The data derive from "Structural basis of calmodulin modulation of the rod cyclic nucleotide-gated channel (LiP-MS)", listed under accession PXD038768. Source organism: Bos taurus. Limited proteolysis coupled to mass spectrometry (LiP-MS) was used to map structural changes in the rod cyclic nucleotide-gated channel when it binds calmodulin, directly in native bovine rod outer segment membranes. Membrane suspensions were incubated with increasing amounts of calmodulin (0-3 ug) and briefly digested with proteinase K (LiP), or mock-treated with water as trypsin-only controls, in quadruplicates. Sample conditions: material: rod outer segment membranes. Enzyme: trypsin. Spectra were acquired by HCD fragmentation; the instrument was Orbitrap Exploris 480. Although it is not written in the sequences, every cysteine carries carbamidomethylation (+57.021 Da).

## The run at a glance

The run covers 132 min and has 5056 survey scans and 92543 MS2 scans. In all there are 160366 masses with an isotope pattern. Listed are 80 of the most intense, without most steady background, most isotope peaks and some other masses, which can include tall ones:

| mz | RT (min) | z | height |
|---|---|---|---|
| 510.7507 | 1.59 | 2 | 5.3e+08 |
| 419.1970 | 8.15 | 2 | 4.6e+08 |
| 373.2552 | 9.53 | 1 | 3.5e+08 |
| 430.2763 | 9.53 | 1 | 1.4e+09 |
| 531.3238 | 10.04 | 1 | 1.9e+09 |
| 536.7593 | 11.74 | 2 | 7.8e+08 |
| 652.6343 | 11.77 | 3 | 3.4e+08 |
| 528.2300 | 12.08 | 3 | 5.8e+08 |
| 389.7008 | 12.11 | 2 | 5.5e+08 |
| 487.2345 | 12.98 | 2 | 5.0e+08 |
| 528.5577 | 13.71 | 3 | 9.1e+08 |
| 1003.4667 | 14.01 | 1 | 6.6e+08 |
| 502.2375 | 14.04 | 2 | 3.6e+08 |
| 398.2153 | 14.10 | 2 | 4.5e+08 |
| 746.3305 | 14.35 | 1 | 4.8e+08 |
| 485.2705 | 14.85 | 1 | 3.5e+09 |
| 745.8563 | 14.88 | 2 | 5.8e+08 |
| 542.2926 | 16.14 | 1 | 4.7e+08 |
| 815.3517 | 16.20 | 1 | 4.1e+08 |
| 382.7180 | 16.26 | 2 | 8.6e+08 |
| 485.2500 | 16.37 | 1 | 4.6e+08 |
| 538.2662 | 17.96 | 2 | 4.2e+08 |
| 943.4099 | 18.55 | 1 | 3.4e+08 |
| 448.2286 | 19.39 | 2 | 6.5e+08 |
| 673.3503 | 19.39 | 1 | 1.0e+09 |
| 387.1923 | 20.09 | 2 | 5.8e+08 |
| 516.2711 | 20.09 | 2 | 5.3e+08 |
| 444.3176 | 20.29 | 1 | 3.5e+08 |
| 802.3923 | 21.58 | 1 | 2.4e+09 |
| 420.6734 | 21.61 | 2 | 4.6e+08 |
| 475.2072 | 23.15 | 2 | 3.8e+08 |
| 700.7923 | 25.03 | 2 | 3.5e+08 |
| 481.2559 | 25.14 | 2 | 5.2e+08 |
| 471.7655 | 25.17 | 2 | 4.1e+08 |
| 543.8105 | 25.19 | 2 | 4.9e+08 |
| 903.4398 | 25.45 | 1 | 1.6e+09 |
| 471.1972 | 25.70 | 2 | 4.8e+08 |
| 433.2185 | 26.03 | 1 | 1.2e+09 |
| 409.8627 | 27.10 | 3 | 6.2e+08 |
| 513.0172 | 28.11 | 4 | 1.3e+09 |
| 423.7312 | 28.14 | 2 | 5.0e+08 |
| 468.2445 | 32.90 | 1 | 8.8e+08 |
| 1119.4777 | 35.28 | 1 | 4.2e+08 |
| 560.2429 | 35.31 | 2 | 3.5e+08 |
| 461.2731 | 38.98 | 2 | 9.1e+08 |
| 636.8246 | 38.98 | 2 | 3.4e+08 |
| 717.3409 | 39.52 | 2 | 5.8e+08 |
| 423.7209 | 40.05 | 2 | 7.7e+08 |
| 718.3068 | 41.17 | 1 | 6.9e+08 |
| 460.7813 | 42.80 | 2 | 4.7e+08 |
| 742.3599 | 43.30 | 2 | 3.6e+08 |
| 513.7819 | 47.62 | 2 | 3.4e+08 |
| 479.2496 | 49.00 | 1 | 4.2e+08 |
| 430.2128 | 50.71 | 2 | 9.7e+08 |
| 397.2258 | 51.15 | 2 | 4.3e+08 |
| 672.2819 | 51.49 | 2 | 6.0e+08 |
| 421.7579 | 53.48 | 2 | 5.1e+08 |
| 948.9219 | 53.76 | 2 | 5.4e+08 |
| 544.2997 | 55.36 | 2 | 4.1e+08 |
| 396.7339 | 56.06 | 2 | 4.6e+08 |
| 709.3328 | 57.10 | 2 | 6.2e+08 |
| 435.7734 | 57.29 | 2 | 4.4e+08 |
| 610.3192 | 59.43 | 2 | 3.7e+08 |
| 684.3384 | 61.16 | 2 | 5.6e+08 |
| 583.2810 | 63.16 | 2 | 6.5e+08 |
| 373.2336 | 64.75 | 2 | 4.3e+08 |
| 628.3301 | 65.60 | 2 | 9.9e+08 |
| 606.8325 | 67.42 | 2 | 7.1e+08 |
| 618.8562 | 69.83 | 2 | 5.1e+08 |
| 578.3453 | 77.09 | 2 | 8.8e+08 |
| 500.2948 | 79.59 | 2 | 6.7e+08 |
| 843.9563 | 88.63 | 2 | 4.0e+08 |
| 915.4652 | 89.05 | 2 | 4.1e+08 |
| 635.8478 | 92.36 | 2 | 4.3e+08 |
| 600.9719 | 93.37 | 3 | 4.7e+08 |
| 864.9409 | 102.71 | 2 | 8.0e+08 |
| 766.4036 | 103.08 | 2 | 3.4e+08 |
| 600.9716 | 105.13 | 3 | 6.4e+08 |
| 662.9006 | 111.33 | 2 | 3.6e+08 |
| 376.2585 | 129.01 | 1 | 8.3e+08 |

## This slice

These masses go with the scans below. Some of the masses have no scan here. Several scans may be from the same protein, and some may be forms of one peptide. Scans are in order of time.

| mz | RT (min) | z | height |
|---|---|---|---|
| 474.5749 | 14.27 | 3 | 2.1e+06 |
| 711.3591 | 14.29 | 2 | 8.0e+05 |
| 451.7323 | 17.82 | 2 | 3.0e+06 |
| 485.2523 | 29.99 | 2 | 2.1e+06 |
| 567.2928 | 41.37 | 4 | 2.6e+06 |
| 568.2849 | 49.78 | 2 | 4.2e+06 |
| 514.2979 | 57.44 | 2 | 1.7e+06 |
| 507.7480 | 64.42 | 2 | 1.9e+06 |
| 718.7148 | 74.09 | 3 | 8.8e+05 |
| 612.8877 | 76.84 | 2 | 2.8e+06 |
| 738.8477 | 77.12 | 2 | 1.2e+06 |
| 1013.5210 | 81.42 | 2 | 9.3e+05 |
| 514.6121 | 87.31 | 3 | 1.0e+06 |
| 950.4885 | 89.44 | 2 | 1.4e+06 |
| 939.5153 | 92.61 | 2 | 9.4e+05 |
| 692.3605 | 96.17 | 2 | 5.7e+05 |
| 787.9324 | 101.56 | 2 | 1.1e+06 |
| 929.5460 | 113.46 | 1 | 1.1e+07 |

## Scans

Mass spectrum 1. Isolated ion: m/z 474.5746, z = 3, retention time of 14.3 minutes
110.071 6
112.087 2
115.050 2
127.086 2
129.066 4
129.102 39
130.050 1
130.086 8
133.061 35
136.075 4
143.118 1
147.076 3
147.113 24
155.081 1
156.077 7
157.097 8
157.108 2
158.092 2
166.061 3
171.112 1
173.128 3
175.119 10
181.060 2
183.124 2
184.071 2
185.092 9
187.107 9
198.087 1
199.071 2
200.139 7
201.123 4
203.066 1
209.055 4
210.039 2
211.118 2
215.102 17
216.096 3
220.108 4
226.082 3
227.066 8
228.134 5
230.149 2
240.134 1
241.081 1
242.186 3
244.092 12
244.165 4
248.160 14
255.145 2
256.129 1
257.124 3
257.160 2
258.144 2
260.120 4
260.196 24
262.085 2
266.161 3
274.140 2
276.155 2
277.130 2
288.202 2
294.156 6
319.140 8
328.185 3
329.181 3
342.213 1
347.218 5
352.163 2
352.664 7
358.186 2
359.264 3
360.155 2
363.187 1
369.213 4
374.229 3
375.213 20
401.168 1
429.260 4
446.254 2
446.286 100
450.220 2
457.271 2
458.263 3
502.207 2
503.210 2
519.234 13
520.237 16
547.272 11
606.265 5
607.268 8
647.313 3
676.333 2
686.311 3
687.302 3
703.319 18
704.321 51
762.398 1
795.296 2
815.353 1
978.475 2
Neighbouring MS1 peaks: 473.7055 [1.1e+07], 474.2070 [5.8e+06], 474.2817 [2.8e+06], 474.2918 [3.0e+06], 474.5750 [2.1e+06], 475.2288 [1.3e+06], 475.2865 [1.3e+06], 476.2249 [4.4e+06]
Annotation: 147.113 y1 +K; 276.155 y2 +E; 363.187 y3 +S; 450.220 y4 +S; 547.272 y5 +P; 274.140 y5^2; 762.398 y7 +SK; 978.475 y9 +DT; 647.313 y12^2 +SDL; 129.102 y1-H2O; 130.086 y1-NH3; 258.144 y2-H2O; 329.181 y6-H2O^2
Leading candidate: KSDLDTSKPSSEK
Match probability: 0.90
Source protein: Solute carrier family 12 member 2 (SLC12A2, F1MS08)

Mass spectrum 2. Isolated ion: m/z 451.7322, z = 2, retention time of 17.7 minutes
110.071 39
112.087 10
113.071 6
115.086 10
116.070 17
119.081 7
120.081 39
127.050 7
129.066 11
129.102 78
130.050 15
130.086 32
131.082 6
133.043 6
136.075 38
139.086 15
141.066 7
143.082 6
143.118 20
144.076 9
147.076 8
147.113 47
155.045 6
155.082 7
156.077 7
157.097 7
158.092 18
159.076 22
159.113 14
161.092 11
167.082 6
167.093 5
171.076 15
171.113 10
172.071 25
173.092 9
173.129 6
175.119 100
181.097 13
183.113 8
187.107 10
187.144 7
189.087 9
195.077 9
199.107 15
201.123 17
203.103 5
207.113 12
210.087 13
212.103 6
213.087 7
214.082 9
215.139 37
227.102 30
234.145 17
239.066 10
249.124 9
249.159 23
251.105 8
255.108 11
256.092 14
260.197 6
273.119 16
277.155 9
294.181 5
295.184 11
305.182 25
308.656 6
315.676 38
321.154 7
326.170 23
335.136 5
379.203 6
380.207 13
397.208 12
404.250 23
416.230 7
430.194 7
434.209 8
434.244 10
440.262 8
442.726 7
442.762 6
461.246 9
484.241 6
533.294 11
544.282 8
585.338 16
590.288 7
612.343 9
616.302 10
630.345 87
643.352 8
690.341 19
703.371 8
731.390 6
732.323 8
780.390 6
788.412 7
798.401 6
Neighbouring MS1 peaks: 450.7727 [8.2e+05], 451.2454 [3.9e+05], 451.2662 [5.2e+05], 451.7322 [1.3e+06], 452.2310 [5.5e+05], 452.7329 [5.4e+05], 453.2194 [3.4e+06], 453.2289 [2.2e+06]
Annotation: 147.113 y1 +K; 234.145 y2 +S; 305.182 y3 +A; 404.250 y4 +V; 533.294 y5 +E; 630.345 y6 +P; 315.676 y6^2; 731.390 y7 +T; 788.412 y8 +G; 172.071 b2 +NG; 273.119 b3 +T; 129.102 y1-H2O; 130.086 y1-NH3; 155.045 b2-NH3; 255.108 b3-H2O; 256.092 b3-NH3; 144.076 a2; 442.726 precursor-H2O^2; 326.170 internal PEV; 397.208 internal PEVA; 484.241 internal PEVAS
Leading candidate: NGTPEVASK
Match probability: 0.99
Source protein: Cone cGMP-specific 3',5'-cyclic phosphodiesterase subunit alpha' (PDE6C, P16586)

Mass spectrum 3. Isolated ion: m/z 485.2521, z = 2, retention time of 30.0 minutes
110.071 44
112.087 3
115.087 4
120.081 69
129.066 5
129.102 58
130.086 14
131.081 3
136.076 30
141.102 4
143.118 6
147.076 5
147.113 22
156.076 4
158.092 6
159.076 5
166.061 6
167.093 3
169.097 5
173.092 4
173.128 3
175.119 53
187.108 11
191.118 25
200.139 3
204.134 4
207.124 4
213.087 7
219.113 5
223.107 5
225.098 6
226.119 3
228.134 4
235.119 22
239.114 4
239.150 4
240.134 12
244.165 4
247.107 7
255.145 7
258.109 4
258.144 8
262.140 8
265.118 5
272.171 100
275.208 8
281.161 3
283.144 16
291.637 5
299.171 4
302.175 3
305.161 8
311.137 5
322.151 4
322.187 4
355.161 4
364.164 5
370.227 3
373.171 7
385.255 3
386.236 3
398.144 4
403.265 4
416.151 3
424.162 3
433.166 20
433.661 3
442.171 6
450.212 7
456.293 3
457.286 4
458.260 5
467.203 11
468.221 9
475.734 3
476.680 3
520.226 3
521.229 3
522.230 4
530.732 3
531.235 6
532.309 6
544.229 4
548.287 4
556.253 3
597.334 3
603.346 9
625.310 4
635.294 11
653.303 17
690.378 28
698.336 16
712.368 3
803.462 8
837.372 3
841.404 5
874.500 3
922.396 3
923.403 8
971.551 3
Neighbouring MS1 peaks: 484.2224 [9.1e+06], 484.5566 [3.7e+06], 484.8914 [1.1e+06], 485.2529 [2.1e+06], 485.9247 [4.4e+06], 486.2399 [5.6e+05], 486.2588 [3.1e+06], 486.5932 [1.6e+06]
Annotation: 175.119 y1 +R; 272.171 y2 +P; 597.334 y5 +LPD; 299.171 y5^2; 712.368 y6 +D; 841.404 y7 +E; 258.144 b2 +KE; 373.171 b3 +D; 698.336 b6 +LPD; 158.092 y1-NH3; 255.145 y2-NH3; 240.134 b2-H2O; 355.161 b3-H2O; 235.119 b4-NH3^2; 112.087 Imm-R-NH3
Leading candidate: KEDLPDPR
Match probability: 0.95
Source protein: Cone cGMP-specific 3',5'-cyclic phosphodiesterase subunit alpha' (PDE6C, P16586)

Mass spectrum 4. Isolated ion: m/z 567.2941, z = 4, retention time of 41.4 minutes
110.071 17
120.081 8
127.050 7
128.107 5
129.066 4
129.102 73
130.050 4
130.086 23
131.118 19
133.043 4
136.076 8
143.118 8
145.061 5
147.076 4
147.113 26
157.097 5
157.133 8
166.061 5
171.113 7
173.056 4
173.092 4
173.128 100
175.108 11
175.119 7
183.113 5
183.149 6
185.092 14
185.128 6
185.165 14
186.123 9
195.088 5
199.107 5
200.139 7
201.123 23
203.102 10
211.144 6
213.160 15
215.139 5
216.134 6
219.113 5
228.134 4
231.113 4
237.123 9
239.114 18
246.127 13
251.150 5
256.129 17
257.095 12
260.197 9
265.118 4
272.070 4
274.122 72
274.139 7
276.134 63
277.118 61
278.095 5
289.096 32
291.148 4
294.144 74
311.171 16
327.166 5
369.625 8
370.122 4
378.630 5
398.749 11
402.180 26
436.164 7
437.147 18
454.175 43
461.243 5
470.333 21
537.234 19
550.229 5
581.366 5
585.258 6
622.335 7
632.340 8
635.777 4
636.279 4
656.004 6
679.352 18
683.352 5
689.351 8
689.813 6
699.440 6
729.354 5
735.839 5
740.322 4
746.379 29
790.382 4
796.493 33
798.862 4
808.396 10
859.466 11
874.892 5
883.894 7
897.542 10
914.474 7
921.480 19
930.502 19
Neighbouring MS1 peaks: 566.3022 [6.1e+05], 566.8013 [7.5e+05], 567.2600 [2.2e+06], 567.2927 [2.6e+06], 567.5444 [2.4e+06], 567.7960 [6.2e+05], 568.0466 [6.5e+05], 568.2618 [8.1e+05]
Annotation: 147.113 y1 +K; 260.197 y2 +L; 470.333 y4 +PL; 699.440 y6 +TQ; 796.493 y7 +P; 398.749 y7^2; 897.542 y8 +T; 914.474 y16^2; 689.351 y18^3 +TH; 201.123 b2 +SI; 735.839 b13^2; 129.102 y1-H2O; 130.086 y1-NH3; 581.366 y5-NH3; 183.113 b2-H2O; 173.128 a2; 327.166 internal PTQ; 110.071 Imm-H
Leading candidate: SITHKDEEEDGKTPTQPLLK
Match probability: 0.90
Source protein: Solute carrier family 12 member 2 (SLC12A2, F1MS08)

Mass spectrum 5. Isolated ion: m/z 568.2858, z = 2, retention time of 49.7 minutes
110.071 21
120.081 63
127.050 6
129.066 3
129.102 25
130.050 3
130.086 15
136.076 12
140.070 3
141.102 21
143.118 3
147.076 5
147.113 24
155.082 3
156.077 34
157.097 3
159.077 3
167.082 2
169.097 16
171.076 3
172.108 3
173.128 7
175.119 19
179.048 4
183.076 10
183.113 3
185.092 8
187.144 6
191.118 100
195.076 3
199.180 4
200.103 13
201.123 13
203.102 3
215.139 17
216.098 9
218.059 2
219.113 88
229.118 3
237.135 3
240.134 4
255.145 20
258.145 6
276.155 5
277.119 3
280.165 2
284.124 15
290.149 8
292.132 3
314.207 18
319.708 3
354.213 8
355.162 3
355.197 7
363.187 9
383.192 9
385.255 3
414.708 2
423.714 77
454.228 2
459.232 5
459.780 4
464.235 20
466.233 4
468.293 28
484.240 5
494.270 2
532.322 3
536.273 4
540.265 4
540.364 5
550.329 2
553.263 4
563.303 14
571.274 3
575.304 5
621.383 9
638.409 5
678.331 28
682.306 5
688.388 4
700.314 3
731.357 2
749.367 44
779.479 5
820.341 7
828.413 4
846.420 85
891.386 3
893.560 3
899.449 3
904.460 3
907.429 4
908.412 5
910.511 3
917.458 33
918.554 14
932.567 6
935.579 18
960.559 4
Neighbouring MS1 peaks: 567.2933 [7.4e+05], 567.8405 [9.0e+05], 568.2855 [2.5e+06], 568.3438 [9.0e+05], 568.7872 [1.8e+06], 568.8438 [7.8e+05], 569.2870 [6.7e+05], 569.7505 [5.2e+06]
Annotation: 147.113 y1 +K; 276.155 y2 +E; 363.187 y3 +S; 464.235 y4 +T; 563.303 y5 +V; 678.331 y6 +D; 749.367 y7 +A; 846.420 y8 +P; 423.714 y8^2; 917.458 y9 +A; 459.232 y9^2; 219.113 b2 +AF; 290.149 b3 +A; 129.102 y1-H2O; 130.086 y1-NH3; 258.145 y2-H2O; 731.357 y7-H2O; 828.413 y8-H2O; 414.708 y8-H2O^2; 899.449 y9-H2O; 191.118 a2; 141.102 internal AP-CO; 169.097 internal AP; 173.128 internal VT-CO; 183.113 internal VT-H2O; 201.123 internal VT; 240.134 internal APA; 284.124 internal PAD; 355.162 internal APAD; 383.192 internal PADV; 484.240 internal PADVT; 571.274 internal PADVTS; 120.081 Imm-F
Leading candidate: AFAPADVTSEK
Match probability: 0.99
Source protein: 3-hydroxyacyl-CoA dehydrogenase type-2 (HSD17B10, O02691)

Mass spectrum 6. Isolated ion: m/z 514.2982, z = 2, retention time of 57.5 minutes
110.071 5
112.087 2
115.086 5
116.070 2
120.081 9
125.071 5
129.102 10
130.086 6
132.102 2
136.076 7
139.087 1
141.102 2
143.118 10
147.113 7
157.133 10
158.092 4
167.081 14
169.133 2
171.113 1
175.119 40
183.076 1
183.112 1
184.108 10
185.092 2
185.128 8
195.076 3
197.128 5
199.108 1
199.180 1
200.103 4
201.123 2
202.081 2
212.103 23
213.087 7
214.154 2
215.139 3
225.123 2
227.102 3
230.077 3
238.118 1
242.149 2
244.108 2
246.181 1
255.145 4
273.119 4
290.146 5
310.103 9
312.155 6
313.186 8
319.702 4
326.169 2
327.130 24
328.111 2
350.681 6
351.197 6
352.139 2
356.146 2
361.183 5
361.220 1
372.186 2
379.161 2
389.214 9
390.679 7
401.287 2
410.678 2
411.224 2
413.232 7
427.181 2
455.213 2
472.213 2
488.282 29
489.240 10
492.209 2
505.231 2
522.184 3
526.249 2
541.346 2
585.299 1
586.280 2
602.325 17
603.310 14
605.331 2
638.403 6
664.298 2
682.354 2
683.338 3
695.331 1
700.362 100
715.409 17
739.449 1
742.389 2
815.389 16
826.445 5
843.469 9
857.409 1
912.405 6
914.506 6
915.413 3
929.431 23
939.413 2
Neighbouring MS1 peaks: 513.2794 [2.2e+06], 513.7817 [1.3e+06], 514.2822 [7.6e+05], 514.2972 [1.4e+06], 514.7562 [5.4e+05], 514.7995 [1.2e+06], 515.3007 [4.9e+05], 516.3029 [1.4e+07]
Annotation: 175.119 y1 +R; 290.146 y2 +D; 361.183 y3 +A; 489.240 y4 +Q; 602.325 y5 +L; 715.409 y6 +L; 843.469 y7 +Q; 914.506 y8 +A; 185.128 b2 +LA; 313.186 b3 +Q; 158.092 y1-NH3; 273.119 y2-NH3; 472.213 y4-NH3; 585.299 y5-NH3; 826.445 y7-NH3; 413.232 y7-H2O^2; 157.133 a2; 112.087 Imm-R-NH3
Leading candidate: LAQLLQADR
Match probability: 0.99
Source protein: Cone cGMP-specific 3',5'-cyclic phosphodiesterase subunit alpha' (PDE6C, P16586)

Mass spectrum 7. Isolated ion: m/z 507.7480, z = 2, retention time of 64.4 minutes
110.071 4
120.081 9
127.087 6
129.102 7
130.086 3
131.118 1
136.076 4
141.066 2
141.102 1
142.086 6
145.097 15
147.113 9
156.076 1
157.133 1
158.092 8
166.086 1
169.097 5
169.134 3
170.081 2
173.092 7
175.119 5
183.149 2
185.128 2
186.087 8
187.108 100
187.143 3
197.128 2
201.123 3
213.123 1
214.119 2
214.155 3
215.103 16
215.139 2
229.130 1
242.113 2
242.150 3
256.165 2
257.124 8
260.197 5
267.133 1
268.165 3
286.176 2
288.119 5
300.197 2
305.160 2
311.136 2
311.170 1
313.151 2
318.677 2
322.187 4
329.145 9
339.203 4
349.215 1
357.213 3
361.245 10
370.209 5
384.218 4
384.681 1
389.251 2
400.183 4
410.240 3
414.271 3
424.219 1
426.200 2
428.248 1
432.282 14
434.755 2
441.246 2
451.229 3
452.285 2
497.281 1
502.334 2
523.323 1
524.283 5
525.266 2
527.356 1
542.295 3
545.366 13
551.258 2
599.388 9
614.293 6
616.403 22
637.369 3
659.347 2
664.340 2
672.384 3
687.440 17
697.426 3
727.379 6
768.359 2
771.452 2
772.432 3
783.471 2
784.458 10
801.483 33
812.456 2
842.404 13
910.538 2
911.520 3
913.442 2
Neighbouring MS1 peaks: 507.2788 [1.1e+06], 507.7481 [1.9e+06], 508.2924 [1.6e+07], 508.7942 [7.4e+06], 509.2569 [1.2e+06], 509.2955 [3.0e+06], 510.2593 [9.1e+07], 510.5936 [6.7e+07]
Annotation: 175.119 y1 +R; 322.187 y2 +F; 451.229 y3 +E; 614.293 y4 +Y; 727.379 y5 +L; 842.404 y6 +D; 913.442 y7 +A; 173.092 b2 +TA; 288.119 b3 +D; 158.092 y1-NH3; 305.160 y2-NH3; 145.097 a2; 120.081 Imm-F; 136.076 Imm-Y
Leading candidate: TADLYEFR
Match probability: 0.99
Source protein: Cone cGMP-specific 3',5'-cyclic phosphodiesterase subunit alpha' (PDE6C, P16586)

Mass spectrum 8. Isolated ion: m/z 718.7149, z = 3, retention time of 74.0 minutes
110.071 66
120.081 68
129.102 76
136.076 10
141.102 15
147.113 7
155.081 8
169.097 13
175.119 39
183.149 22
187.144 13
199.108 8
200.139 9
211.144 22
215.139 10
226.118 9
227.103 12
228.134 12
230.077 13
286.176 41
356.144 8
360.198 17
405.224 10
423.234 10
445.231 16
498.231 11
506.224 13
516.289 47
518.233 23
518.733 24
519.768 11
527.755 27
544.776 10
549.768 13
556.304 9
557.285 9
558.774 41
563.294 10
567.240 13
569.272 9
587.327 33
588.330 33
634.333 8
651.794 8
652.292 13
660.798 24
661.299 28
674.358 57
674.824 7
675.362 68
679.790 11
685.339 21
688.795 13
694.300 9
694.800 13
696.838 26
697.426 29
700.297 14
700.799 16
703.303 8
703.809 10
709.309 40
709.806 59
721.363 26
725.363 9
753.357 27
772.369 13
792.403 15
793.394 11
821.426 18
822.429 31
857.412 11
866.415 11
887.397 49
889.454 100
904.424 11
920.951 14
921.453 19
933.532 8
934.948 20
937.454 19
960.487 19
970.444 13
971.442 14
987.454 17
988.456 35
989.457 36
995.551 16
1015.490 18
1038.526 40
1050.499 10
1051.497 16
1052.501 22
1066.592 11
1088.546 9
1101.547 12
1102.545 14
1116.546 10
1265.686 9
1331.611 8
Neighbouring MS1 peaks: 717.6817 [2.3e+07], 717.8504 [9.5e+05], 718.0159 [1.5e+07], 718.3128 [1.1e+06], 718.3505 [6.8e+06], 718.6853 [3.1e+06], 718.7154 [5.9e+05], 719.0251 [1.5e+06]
Annotation: 175.119 y1 +R; 563.294 y5; 634.333 y6 +A; 721.363 y7 +S; 792.403 y8 +A; 889.454 y9 +P; 445.231 y9^2; 960.487 y10 +A; 1088.546 y11 +Q; 544.776 y11^2; 697.426 b6; 995.551 b10; 1066.592 b11 +A; 1265.686 b13 +QA; 120.081 Imm-F
Leading candidate: KLQVEVPSGGAQAPASASFPGR
Match probability: 0.90
Source protein: Cone cGMP-specific 3',5'-cyclic phosphodiesterase subunit alpha' (PDE6C, P16586)
Probably co-isolated: LTGFHETSNINDFSAGVANR (3+), giving 215.139 b2; 360.198 y3; 516.289 y5; 587.327 y6; 674.358 y7; 821.426 y8; 987.454 b9; 1050.499 y10

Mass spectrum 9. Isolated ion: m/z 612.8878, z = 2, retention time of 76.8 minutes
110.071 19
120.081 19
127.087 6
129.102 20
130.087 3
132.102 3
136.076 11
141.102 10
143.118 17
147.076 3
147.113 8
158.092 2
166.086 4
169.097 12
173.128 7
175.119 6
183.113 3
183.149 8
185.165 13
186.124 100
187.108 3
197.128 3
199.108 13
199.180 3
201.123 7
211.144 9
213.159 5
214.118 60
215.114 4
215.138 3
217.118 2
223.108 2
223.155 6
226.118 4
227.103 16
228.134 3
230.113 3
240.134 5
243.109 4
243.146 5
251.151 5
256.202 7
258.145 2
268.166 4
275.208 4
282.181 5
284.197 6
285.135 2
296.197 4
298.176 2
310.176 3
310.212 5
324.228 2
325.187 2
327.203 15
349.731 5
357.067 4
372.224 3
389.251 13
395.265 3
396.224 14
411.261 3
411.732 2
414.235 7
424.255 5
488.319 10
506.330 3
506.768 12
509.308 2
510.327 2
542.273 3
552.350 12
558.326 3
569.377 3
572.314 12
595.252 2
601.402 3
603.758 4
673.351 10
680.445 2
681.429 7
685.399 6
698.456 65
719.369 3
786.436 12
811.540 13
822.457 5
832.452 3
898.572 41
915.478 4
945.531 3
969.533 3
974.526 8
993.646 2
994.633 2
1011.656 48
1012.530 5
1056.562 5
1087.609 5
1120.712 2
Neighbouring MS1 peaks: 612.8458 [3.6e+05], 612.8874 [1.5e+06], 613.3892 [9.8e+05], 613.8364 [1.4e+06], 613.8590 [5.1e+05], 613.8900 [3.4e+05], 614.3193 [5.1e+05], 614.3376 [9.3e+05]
Annotation: 147.113 y1 +K; 275.208 y2 +K; 389.251 y3 +N; 488.319 y4 +V; 601.402 y5 +I; 698.456 y6 +P; 349.731 y6^2; 811.540 y7 +L; 898.572 y8 +S; 1011.656 y9 +L; 506.330 y9^2; 214.118 b2 +NV; 327.203 b3 +L; 414.235 b4 +S; 129.102 y1-H2O; 130.087 y1-NH3; 372.224 y3-NH3; 681.429 y6-NH3; 993.646 y9-H2O; 994.633 y9-NH3; 310.176 b3-NH3; 396.224 b4-H2O; 509.308 b5-H2O; 186.124 a2; 173.128 internal LS-CO; 183.113 internal LS-H2O; 183.149 internal LP-CO; 185.165 internal VL-CO; 201.123 internal LS; 211.144 internal LP; 213.159 internal VL; 243.146 internal NK; 298.176 internal SLP; 310.212 internal PIV; 324.228 internal LPI; 411.261 internal LSLP; 424.255 internal PIVN; 552.350 internal PIVNK
Leading candidate: NVLSLPIVNKK
Match probability: 0.99
Source protein: Cone cGMP-specific 3',5'-cyclic phosphodiesterase subunit alpha' (PDE6C, P16586)

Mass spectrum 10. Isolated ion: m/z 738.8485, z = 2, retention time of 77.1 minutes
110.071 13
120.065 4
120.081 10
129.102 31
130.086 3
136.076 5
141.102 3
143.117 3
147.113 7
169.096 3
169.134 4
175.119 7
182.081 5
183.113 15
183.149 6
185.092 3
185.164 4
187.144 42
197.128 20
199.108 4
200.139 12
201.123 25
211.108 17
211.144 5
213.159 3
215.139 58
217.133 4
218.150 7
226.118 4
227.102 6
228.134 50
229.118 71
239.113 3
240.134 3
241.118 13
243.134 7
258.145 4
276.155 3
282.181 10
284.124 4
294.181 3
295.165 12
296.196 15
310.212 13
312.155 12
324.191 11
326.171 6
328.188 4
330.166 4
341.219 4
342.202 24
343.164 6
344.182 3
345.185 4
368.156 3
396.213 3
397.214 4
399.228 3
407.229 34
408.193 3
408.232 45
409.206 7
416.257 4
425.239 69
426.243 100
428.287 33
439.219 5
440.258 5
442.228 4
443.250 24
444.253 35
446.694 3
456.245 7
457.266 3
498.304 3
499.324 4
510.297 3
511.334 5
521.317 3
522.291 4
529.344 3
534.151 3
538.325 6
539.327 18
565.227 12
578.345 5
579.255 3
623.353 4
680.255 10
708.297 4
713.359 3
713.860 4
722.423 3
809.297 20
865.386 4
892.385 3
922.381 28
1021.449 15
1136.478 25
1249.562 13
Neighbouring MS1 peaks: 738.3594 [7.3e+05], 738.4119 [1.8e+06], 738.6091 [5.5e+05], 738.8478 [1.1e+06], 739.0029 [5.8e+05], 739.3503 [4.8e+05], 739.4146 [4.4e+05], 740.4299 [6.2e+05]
Annotation: 147.113 y1 +K; 276.155 y2 +E; 565.227 y4 +CE; 680.255 y5 +D; 809.297 y6 +E; 922.381 y7 +I; 1021.449 y8 +V; 1136.478 y9 +D; 1249.562 y10 +I; 228.134 b2 +LN; 341.219 b3 +I; 456.245 b4 +D; 129.102 y1-H2O; 130.086 y1-NH3; 258.145 y2-H2O; 211.108 b2-NH3; 324.191 b3-NH3; 439.219 b4-NH3; 200.139 a2
Leading candidate: LNIDVIEDCEEK
Match probability: 0.99
Source protein: Cone cGMP-specific 3',5'-cyclic phosphodiesterase subunit alpha' (PDE6C, P16586)

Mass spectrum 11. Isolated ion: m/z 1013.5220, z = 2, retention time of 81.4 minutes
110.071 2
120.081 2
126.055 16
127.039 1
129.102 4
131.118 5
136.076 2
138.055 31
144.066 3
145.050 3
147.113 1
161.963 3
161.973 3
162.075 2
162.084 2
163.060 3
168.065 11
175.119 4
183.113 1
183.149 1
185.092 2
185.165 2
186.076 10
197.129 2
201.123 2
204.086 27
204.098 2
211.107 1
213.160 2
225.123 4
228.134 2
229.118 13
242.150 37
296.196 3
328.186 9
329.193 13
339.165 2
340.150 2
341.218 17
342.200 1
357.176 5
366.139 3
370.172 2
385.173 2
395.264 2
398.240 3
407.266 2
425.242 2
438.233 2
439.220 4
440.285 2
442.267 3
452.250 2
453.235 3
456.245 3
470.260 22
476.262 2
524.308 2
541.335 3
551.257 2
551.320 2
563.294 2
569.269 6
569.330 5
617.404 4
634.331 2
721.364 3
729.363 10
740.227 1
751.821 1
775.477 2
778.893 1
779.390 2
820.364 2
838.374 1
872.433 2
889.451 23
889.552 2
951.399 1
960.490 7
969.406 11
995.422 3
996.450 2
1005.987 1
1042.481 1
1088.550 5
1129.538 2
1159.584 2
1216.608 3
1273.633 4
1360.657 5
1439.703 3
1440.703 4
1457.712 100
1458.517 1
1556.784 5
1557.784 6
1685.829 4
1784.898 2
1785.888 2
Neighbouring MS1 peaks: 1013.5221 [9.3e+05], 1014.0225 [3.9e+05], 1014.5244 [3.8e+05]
Relative to scan 8, the neutral mass is about 128.09 Da lighter. Recurring here: that scan's y1, y5, y6, y7, y9, y10 and y11. Shifted by that mass: that scan's b6 to 569.330 (b5 here).
Annotation: 175.119 y1 +R; 329.193 y3 +PG; 476.262 y4 +F; 563.294 y5 +S; 634.331 y6 +A; 721.364 y7 +S; 889.451 y9 +PA; 960.490 y10 +A; 1088.550 y11 +Q; 1159.584 y12 +A; 1216.608 y13 +G; 1273.633 y14 +G; 1360.657 y15 +S; 1457.712 y16 +P; 729.363 y16^2; 1556.784 y17 +V; 778.893 y17^2; 1685.829 y18 +E; 1784.898 y19 +V; 242.150 b2 +LQ; 341.218 b3 +V; 470.260 b4 +E; 569.330 b5 +V; 872.433 y9-NH3; 1439.703 y16-H2O; 225.123 b2-NH3; 452.250 b4-H2O; 453.235 b4-NH3; 551.320 b5-H2O; 442.267 a4; 541.335 a5; 185.092 internal PS; 197.129 internal VP; 201.123 internal VE-CO; 211.107 internal VE-H2O; 228.134 internal QV; 229.118 internal VE; 328.186 internal VEV; 339.165 internal QVE-H2O; 357.176 internal QVE; 370.172 internal PSGGA; 425.242 internal VEVP; 456.245 internal QVEV; 120.081 Imm-F; 779.390 y17^2 iso1; 1440.703 y16-H2O iso1; 1557.784 y17 iso1; 1785.888 y19 iso1
Leading candidate: LQVEVPSGGAQAPASASFPGR
Match probability: 0.99
Source protein: Cone cGMP-specific 3',5'-cyclic phosphodiesterase subunit alpha' (PDE6C, P16586)

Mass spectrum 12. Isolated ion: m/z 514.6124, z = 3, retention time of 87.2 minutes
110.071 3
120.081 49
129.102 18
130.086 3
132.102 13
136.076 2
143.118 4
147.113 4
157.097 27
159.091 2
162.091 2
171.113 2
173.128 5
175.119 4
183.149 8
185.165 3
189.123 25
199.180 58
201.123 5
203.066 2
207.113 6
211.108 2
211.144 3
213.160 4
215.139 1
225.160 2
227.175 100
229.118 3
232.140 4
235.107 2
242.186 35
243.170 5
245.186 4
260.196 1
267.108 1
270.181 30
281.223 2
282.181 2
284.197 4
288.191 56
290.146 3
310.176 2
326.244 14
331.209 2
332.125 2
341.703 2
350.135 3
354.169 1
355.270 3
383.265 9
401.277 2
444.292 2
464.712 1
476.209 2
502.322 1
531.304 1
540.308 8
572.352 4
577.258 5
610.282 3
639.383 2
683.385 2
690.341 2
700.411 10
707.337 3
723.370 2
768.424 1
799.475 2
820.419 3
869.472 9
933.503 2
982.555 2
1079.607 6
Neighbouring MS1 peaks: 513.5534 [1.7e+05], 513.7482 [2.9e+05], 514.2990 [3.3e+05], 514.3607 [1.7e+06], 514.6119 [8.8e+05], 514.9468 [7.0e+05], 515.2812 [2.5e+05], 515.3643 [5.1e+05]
Annotation: 147.113 y1 +K; 260.196 y2 +I; 502.322 y4 +EL; 639.383 y5 +H; 768.424 y6 +E; 869.472 y7 +T; 982.555 y8 +I; 1079.607 y9 +P; 540.308 y9^2; 235.107 b2 +FS; 350.135 b3 +D; 129.102 y1-H2O; 130.086 y1-NH3; 242.186 y2-H2O; 243.170 y2-NH3; 355.270 y3-H2O; 531.304 y9-H2O^2; 332.125 b3-H2O; 207.113 a2; 110.071 Imm-H; 120.081 Imm-F
Leading candidate: FSDLPITEHELIK
Match probability: 0.99
Source protein: a variant or close relative of Cone cGMP-specific 3',5'-cyclic phosphodiesterase subunit alpha' (PDE6C, P16586)

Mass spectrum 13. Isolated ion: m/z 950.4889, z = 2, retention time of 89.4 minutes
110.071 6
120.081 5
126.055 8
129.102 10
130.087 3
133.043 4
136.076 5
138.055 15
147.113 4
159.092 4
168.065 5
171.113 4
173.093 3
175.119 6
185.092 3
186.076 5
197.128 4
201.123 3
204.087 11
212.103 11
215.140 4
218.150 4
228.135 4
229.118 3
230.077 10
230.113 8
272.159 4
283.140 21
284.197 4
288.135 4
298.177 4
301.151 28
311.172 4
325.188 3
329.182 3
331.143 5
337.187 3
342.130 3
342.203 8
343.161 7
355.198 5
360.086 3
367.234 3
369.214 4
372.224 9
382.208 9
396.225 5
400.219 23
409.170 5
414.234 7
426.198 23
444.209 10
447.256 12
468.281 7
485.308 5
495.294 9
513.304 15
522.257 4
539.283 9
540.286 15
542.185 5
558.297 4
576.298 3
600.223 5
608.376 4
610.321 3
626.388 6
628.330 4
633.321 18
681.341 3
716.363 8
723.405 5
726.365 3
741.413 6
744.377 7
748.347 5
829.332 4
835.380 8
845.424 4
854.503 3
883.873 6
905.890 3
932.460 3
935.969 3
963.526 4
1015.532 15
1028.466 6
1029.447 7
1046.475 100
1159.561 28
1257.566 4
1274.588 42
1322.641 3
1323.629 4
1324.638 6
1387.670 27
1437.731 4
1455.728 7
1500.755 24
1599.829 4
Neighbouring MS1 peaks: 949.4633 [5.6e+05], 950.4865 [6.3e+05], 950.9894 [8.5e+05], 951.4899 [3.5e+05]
Annotation: 147.113 y1 +K; 218.150 y2 +A; 447.256 y4 +TQ; 576.298 y5 +E; 633.321 y6 +G; 748.347 y7 +D; 835.380 y8 +S; 1046.475 y10 +PN; 1159.561 y11 +L; 1274.588 y12 +D; 1387.670 y13 +L; 1500.755 y14 +L; 1599.829 y15 +V; 230.113 b3 +GAT; 301.151 b4 +A; 400.219 b5 +V; 513.304 b6 +L; 626.388 b7 +L; 741.413 b8 +D; 854.503 b9 +L; 129.102 y1-H2O; 130.087 y1-NH3; 201.123 y2-NH3; 329.182 y3-NH3; 1028.466 y10-H2O; 1029.447 y10-NH3; 1257.566 y12-NH3; 212.103 b3-H2O; 283.140 b4-H2O; 382.208 b5-H2O; 495.294 b6-H2O; 608.376 b7-H2O; 723.405 b8-H2O; 372.224 a5; 485.308 a6; 171.113 internal AV; 173.093 internal AT; 229.118 internal LD; 272.159 internal TAV; 284.197 internal AVL; 325.188 internal LPN; 342.203 internal LLD; 600.223 internal PNSDGE
Leading candidate: GATAVLLDLPNSDGETQAK
Match probability: 0.99
Source protein: 3-hydroxyacyl-CoA dehydrogenase type-2 (HSD17B10, O02691)

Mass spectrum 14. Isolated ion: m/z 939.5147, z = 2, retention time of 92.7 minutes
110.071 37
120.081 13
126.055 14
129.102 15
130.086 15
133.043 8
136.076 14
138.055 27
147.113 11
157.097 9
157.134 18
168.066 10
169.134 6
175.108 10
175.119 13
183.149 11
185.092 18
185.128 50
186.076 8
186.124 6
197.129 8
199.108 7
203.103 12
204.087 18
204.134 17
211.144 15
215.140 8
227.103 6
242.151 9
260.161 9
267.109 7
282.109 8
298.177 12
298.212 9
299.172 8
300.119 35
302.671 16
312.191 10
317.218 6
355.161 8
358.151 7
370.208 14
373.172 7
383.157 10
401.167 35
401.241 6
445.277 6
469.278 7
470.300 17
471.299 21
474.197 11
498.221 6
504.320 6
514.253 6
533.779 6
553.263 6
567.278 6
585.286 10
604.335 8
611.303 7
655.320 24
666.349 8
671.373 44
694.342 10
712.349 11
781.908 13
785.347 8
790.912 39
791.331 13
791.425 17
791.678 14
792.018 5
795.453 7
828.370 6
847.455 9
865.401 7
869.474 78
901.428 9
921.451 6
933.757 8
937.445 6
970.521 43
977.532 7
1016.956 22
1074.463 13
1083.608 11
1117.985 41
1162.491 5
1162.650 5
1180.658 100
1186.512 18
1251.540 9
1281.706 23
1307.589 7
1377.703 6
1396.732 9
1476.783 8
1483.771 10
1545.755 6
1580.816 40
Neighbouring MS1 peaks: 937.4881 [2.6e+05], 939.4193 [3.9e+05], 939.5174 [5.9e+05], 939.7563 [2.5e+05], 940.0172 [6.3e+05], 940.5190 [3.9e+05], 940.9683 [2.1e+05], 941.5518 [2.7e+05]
Annotation: 147.113 y1 +K; 204.134 y2 +G; 317.218 y3 +I; 445.277 y4 +Q; 671.373 y6 +PE; 869.474 y8 +PT; 970.521 y9 +T; 1083.608 y10 +I; 1180.658 y11 +P; 1281.706 y12 +T; 1396.732 y13 +D; 1483.771 y14 +S; 1580.816 y15 +P; 790.912 y15^2; 847.455 y16^2 +L; 185.128 b2 +AL; 298.212 b3 +L; 129.102 y1-H2O; 130.086 y1-NH3; 186.124 y2-H2O; 1162.650 y11-H2O; 781.908 y15-H2O^2; 157.134 a2; 282.109 internal PSD-H2O; 298.177 internal LPS; 299.172 internal QIG; 300.119 internal PSD; 312.191 internal TPI; 355.161 internal PEQ; 401.167 internal PSDT; 498.221 internal PSDTP; 553.263 internal PTPEQ; 611.303 internal PSDTPI; 666.349 internal PTPEQI
Leading candidate: ALLPSDTPITPTPEQIGK
Match probability: 0.99
Source protein: Target of myb1 membrane trafficking protein (TOM1, A0A3Q1MAL1)

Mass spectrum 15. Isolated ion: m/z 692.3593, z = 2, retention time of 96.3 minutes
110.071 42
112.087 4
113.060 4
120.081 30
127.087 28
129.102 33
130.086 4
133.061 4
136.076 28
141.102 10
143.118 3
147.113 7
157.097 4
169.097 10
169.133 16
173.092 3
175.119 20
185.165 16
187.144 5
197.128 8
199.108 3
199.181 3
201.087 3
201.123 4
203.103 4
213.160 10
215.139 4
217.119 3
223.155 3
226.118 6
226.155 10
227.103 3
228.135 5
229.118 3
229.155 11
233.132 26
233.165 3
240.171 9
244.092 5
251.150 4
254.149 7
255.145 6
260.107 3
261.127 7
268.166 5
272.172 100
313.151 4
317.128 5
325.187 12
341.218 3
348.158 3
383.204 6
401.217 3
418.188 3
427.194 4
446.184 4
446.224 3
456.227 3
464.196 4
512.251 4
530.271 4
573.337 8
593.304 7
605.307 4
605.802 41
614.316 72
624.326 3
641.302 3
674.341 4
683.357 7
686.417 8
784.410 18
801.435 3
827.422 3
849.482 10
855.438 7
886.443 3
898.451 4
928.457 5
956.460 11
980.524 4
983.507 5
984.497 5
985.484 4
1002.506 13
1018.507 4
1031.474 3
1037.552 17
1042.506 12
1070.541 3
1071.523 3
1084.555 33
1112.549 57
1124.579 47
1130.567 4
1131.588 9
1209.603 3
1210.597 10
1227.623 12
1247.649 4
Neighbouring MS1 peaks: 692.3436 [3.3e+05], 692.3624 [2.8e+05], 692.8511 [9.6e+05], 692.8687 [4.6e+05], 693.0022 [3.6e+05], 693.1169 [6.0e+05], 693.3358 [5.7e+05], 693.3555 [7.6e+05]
Annotation: 175.119 y1 +R; 272.172 y2 +P; 401.217 y3 +E; 801.435 y6 +PFR; 1002.506 y8 +SN; 530.271 y9^2 +G; 1130.567 y10 +A; 1227.623 y11 +P; 614.316 y11^2; 157.097 b2 +GV; 254.149 b3 +P; 325.187 b4 +A; 983.507 b10; 1112.549 b11 +E; 1209.603 b12 +P; 605.307 b12^2; 255.145 y2-NH3; 383.204 y3-H2O; 784.410 y6-NH3; 898.451 y7-NH3; 984.497 y8-H2O; 985.484 y8-NH3; 1042.506 y9-NH3; 1210.597 y11-NH3; 605.802 y11-NH3^2; 129.102 a2; 226.155 a3; 1084.555 a11; 683.357 precursor-H2O^2; 141.102 internal PA-CO; 169.097 internal PA; 169.133 internal VP-CO; 197.128 internal VP; 199.108 internal EP-CO; 226.118 internal PAG; 227.103 internal EP; 268.166 internal VPA; 313.151 internal PAGS; 427.194 internal PAGSN; 112.087 Imm-R-NH3; 120.081 Imm-F
Leading candidate: GVPAGSNPFREPR
Match probability: 0.99
Source protein: Guanine nucleotide-binding protein subunit gamma (GNG10, Q3SZ98)

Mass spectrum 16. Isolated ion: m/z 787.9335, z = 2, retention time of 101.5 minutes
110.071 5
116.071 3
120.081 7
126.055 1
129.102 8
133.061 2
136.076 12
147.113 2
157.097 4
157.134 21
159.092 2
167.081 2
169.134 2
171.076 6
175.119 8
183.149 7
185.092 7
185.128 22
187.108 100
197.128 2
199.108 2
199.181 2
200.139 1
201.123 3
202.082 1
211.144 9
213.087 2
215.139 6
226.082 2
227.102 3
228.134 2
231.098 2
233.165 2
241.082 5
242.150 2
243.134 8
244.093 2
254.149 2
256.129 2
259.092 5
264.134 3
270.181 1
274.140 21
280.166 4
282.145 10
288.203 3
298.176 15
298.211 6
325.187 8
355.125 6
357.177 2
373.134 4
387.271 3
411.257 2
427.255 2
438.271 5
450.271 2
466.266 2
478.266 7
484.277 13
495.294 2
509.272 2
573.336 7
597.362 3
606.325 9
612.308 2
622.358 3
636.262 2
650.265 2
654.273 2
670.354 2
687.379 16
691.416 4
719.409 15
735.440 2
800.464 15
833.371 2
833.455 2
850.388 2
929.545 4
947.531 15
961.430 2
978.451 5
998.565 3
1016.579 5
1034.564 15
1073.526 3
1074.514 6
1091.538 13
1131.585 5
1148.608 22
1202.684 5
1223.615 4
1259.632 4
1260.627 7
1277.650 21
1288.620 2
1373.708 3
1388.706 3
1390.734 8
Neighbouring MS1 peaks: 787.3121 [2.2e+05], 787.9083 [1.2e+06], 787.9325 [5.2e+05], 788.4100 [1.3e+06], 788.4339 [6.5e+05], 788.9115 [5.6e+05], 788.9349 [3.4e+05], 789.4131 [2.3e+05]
Annotation: 175.119 y1 +R; 288.203 y2 +I; 387.271 y3 +V; 573.336 y5 +GE; 687.379 y6 +N; 800.464 y7 +L; 947.531 y8 +F; 1034.564 y9 +S; 1148.608 y10 +N; 1277.650 y11 +E; 1390.734 y12 +I; 185.128 b2 +AI; 298.211 b3 +I; 427.255 b4 +E; 670.354 y6-NH3; 509.272 y9-NH3^2; 1131.585 y10-NH3; 1259.632 y11-H2O; 1260.627 y11-NH3; 1373.708 y12-NH3; 157.134 a2; 357.177 internal IEN; 120.081 Imm-F
Leading candidate: AIIENSFLNGEVIR
Match probability: 0.99
Source protein: 3-hydroxyacyl-CoA dehydrogenase type-2 (HSD17B10, O02691)

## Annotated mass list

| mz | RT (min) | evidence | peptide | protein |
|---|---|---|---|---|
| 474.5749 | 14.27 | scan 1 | KSDLDTSKPSSEK | SLC12A2 |
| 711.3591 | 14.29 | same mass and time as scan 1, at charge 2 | KSDLDTSKPSSEK | SLC12A2 |
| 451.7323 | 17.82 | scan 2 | NGTPEVASK | PDE6C |
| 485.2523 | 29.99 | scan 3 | KEDLPDPR | PDE6C |
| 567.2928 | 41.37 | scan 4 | SITHKDEEEDGKTPTQPLLK | SLC12A2 |
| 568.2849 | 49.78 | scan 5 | AFAPADVTSEK | HSD17B10 |
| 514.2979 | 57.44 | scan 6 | LAQLLQADR | PDE6C |
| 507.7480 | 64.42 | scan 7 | TADLYEFR | PDE6C |
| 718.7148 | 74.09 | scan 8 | KLQVEVPSGGAQAPASASFPGR | PDE6C |
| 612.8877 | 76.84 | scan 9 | NVLSLPIVNKK | PDE6C |
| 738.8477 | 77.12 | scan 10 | LNIDVIEDCEEK | PDE6C |
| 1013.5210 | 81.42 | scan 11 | LQVEVPSGGAQAPASASFPGR | PDE6C |
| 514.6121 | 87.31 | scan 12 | FSDLPITEHELIK | a variant or close relative of PDE6C |
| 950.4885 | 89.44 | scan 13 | GATAVLLDLPNSDGETQAK | HSD17B10 |
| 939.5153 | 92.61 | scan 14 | ALLPSDTPITPTPEQIGK | TOM1 |
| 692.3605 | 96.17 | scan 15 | GVPAGSNPFREPR | GNG10 |
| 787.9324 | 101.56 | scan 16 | AIIENSFLNGEVIR | HSD17B10 |
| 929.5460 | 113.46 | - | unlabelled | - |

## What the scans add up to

- Scans 1 and 4: 2 peptides of Solute carrier family 12 member 2 (SLC12A2, F1MS08). These scans cover residues 951-983 of its 1204 residues.
- Scans 2, 3, 6, 7, 8, 9, 10, 11 and 12: 9 peptides of Cone cGMP-specific 3',5'-cyclic phosphodiesterase subunit alpha' (PDE6C, P16586) or of its close relatives.
- Scans 5, 13 and 16: 3 peptides of 3-hydroxyacyl-CoA dehydrogenase type-2 (HSD17B10, O02691). These scans cover residues 34-52, 59-69 and 239-252 of its 261 residues.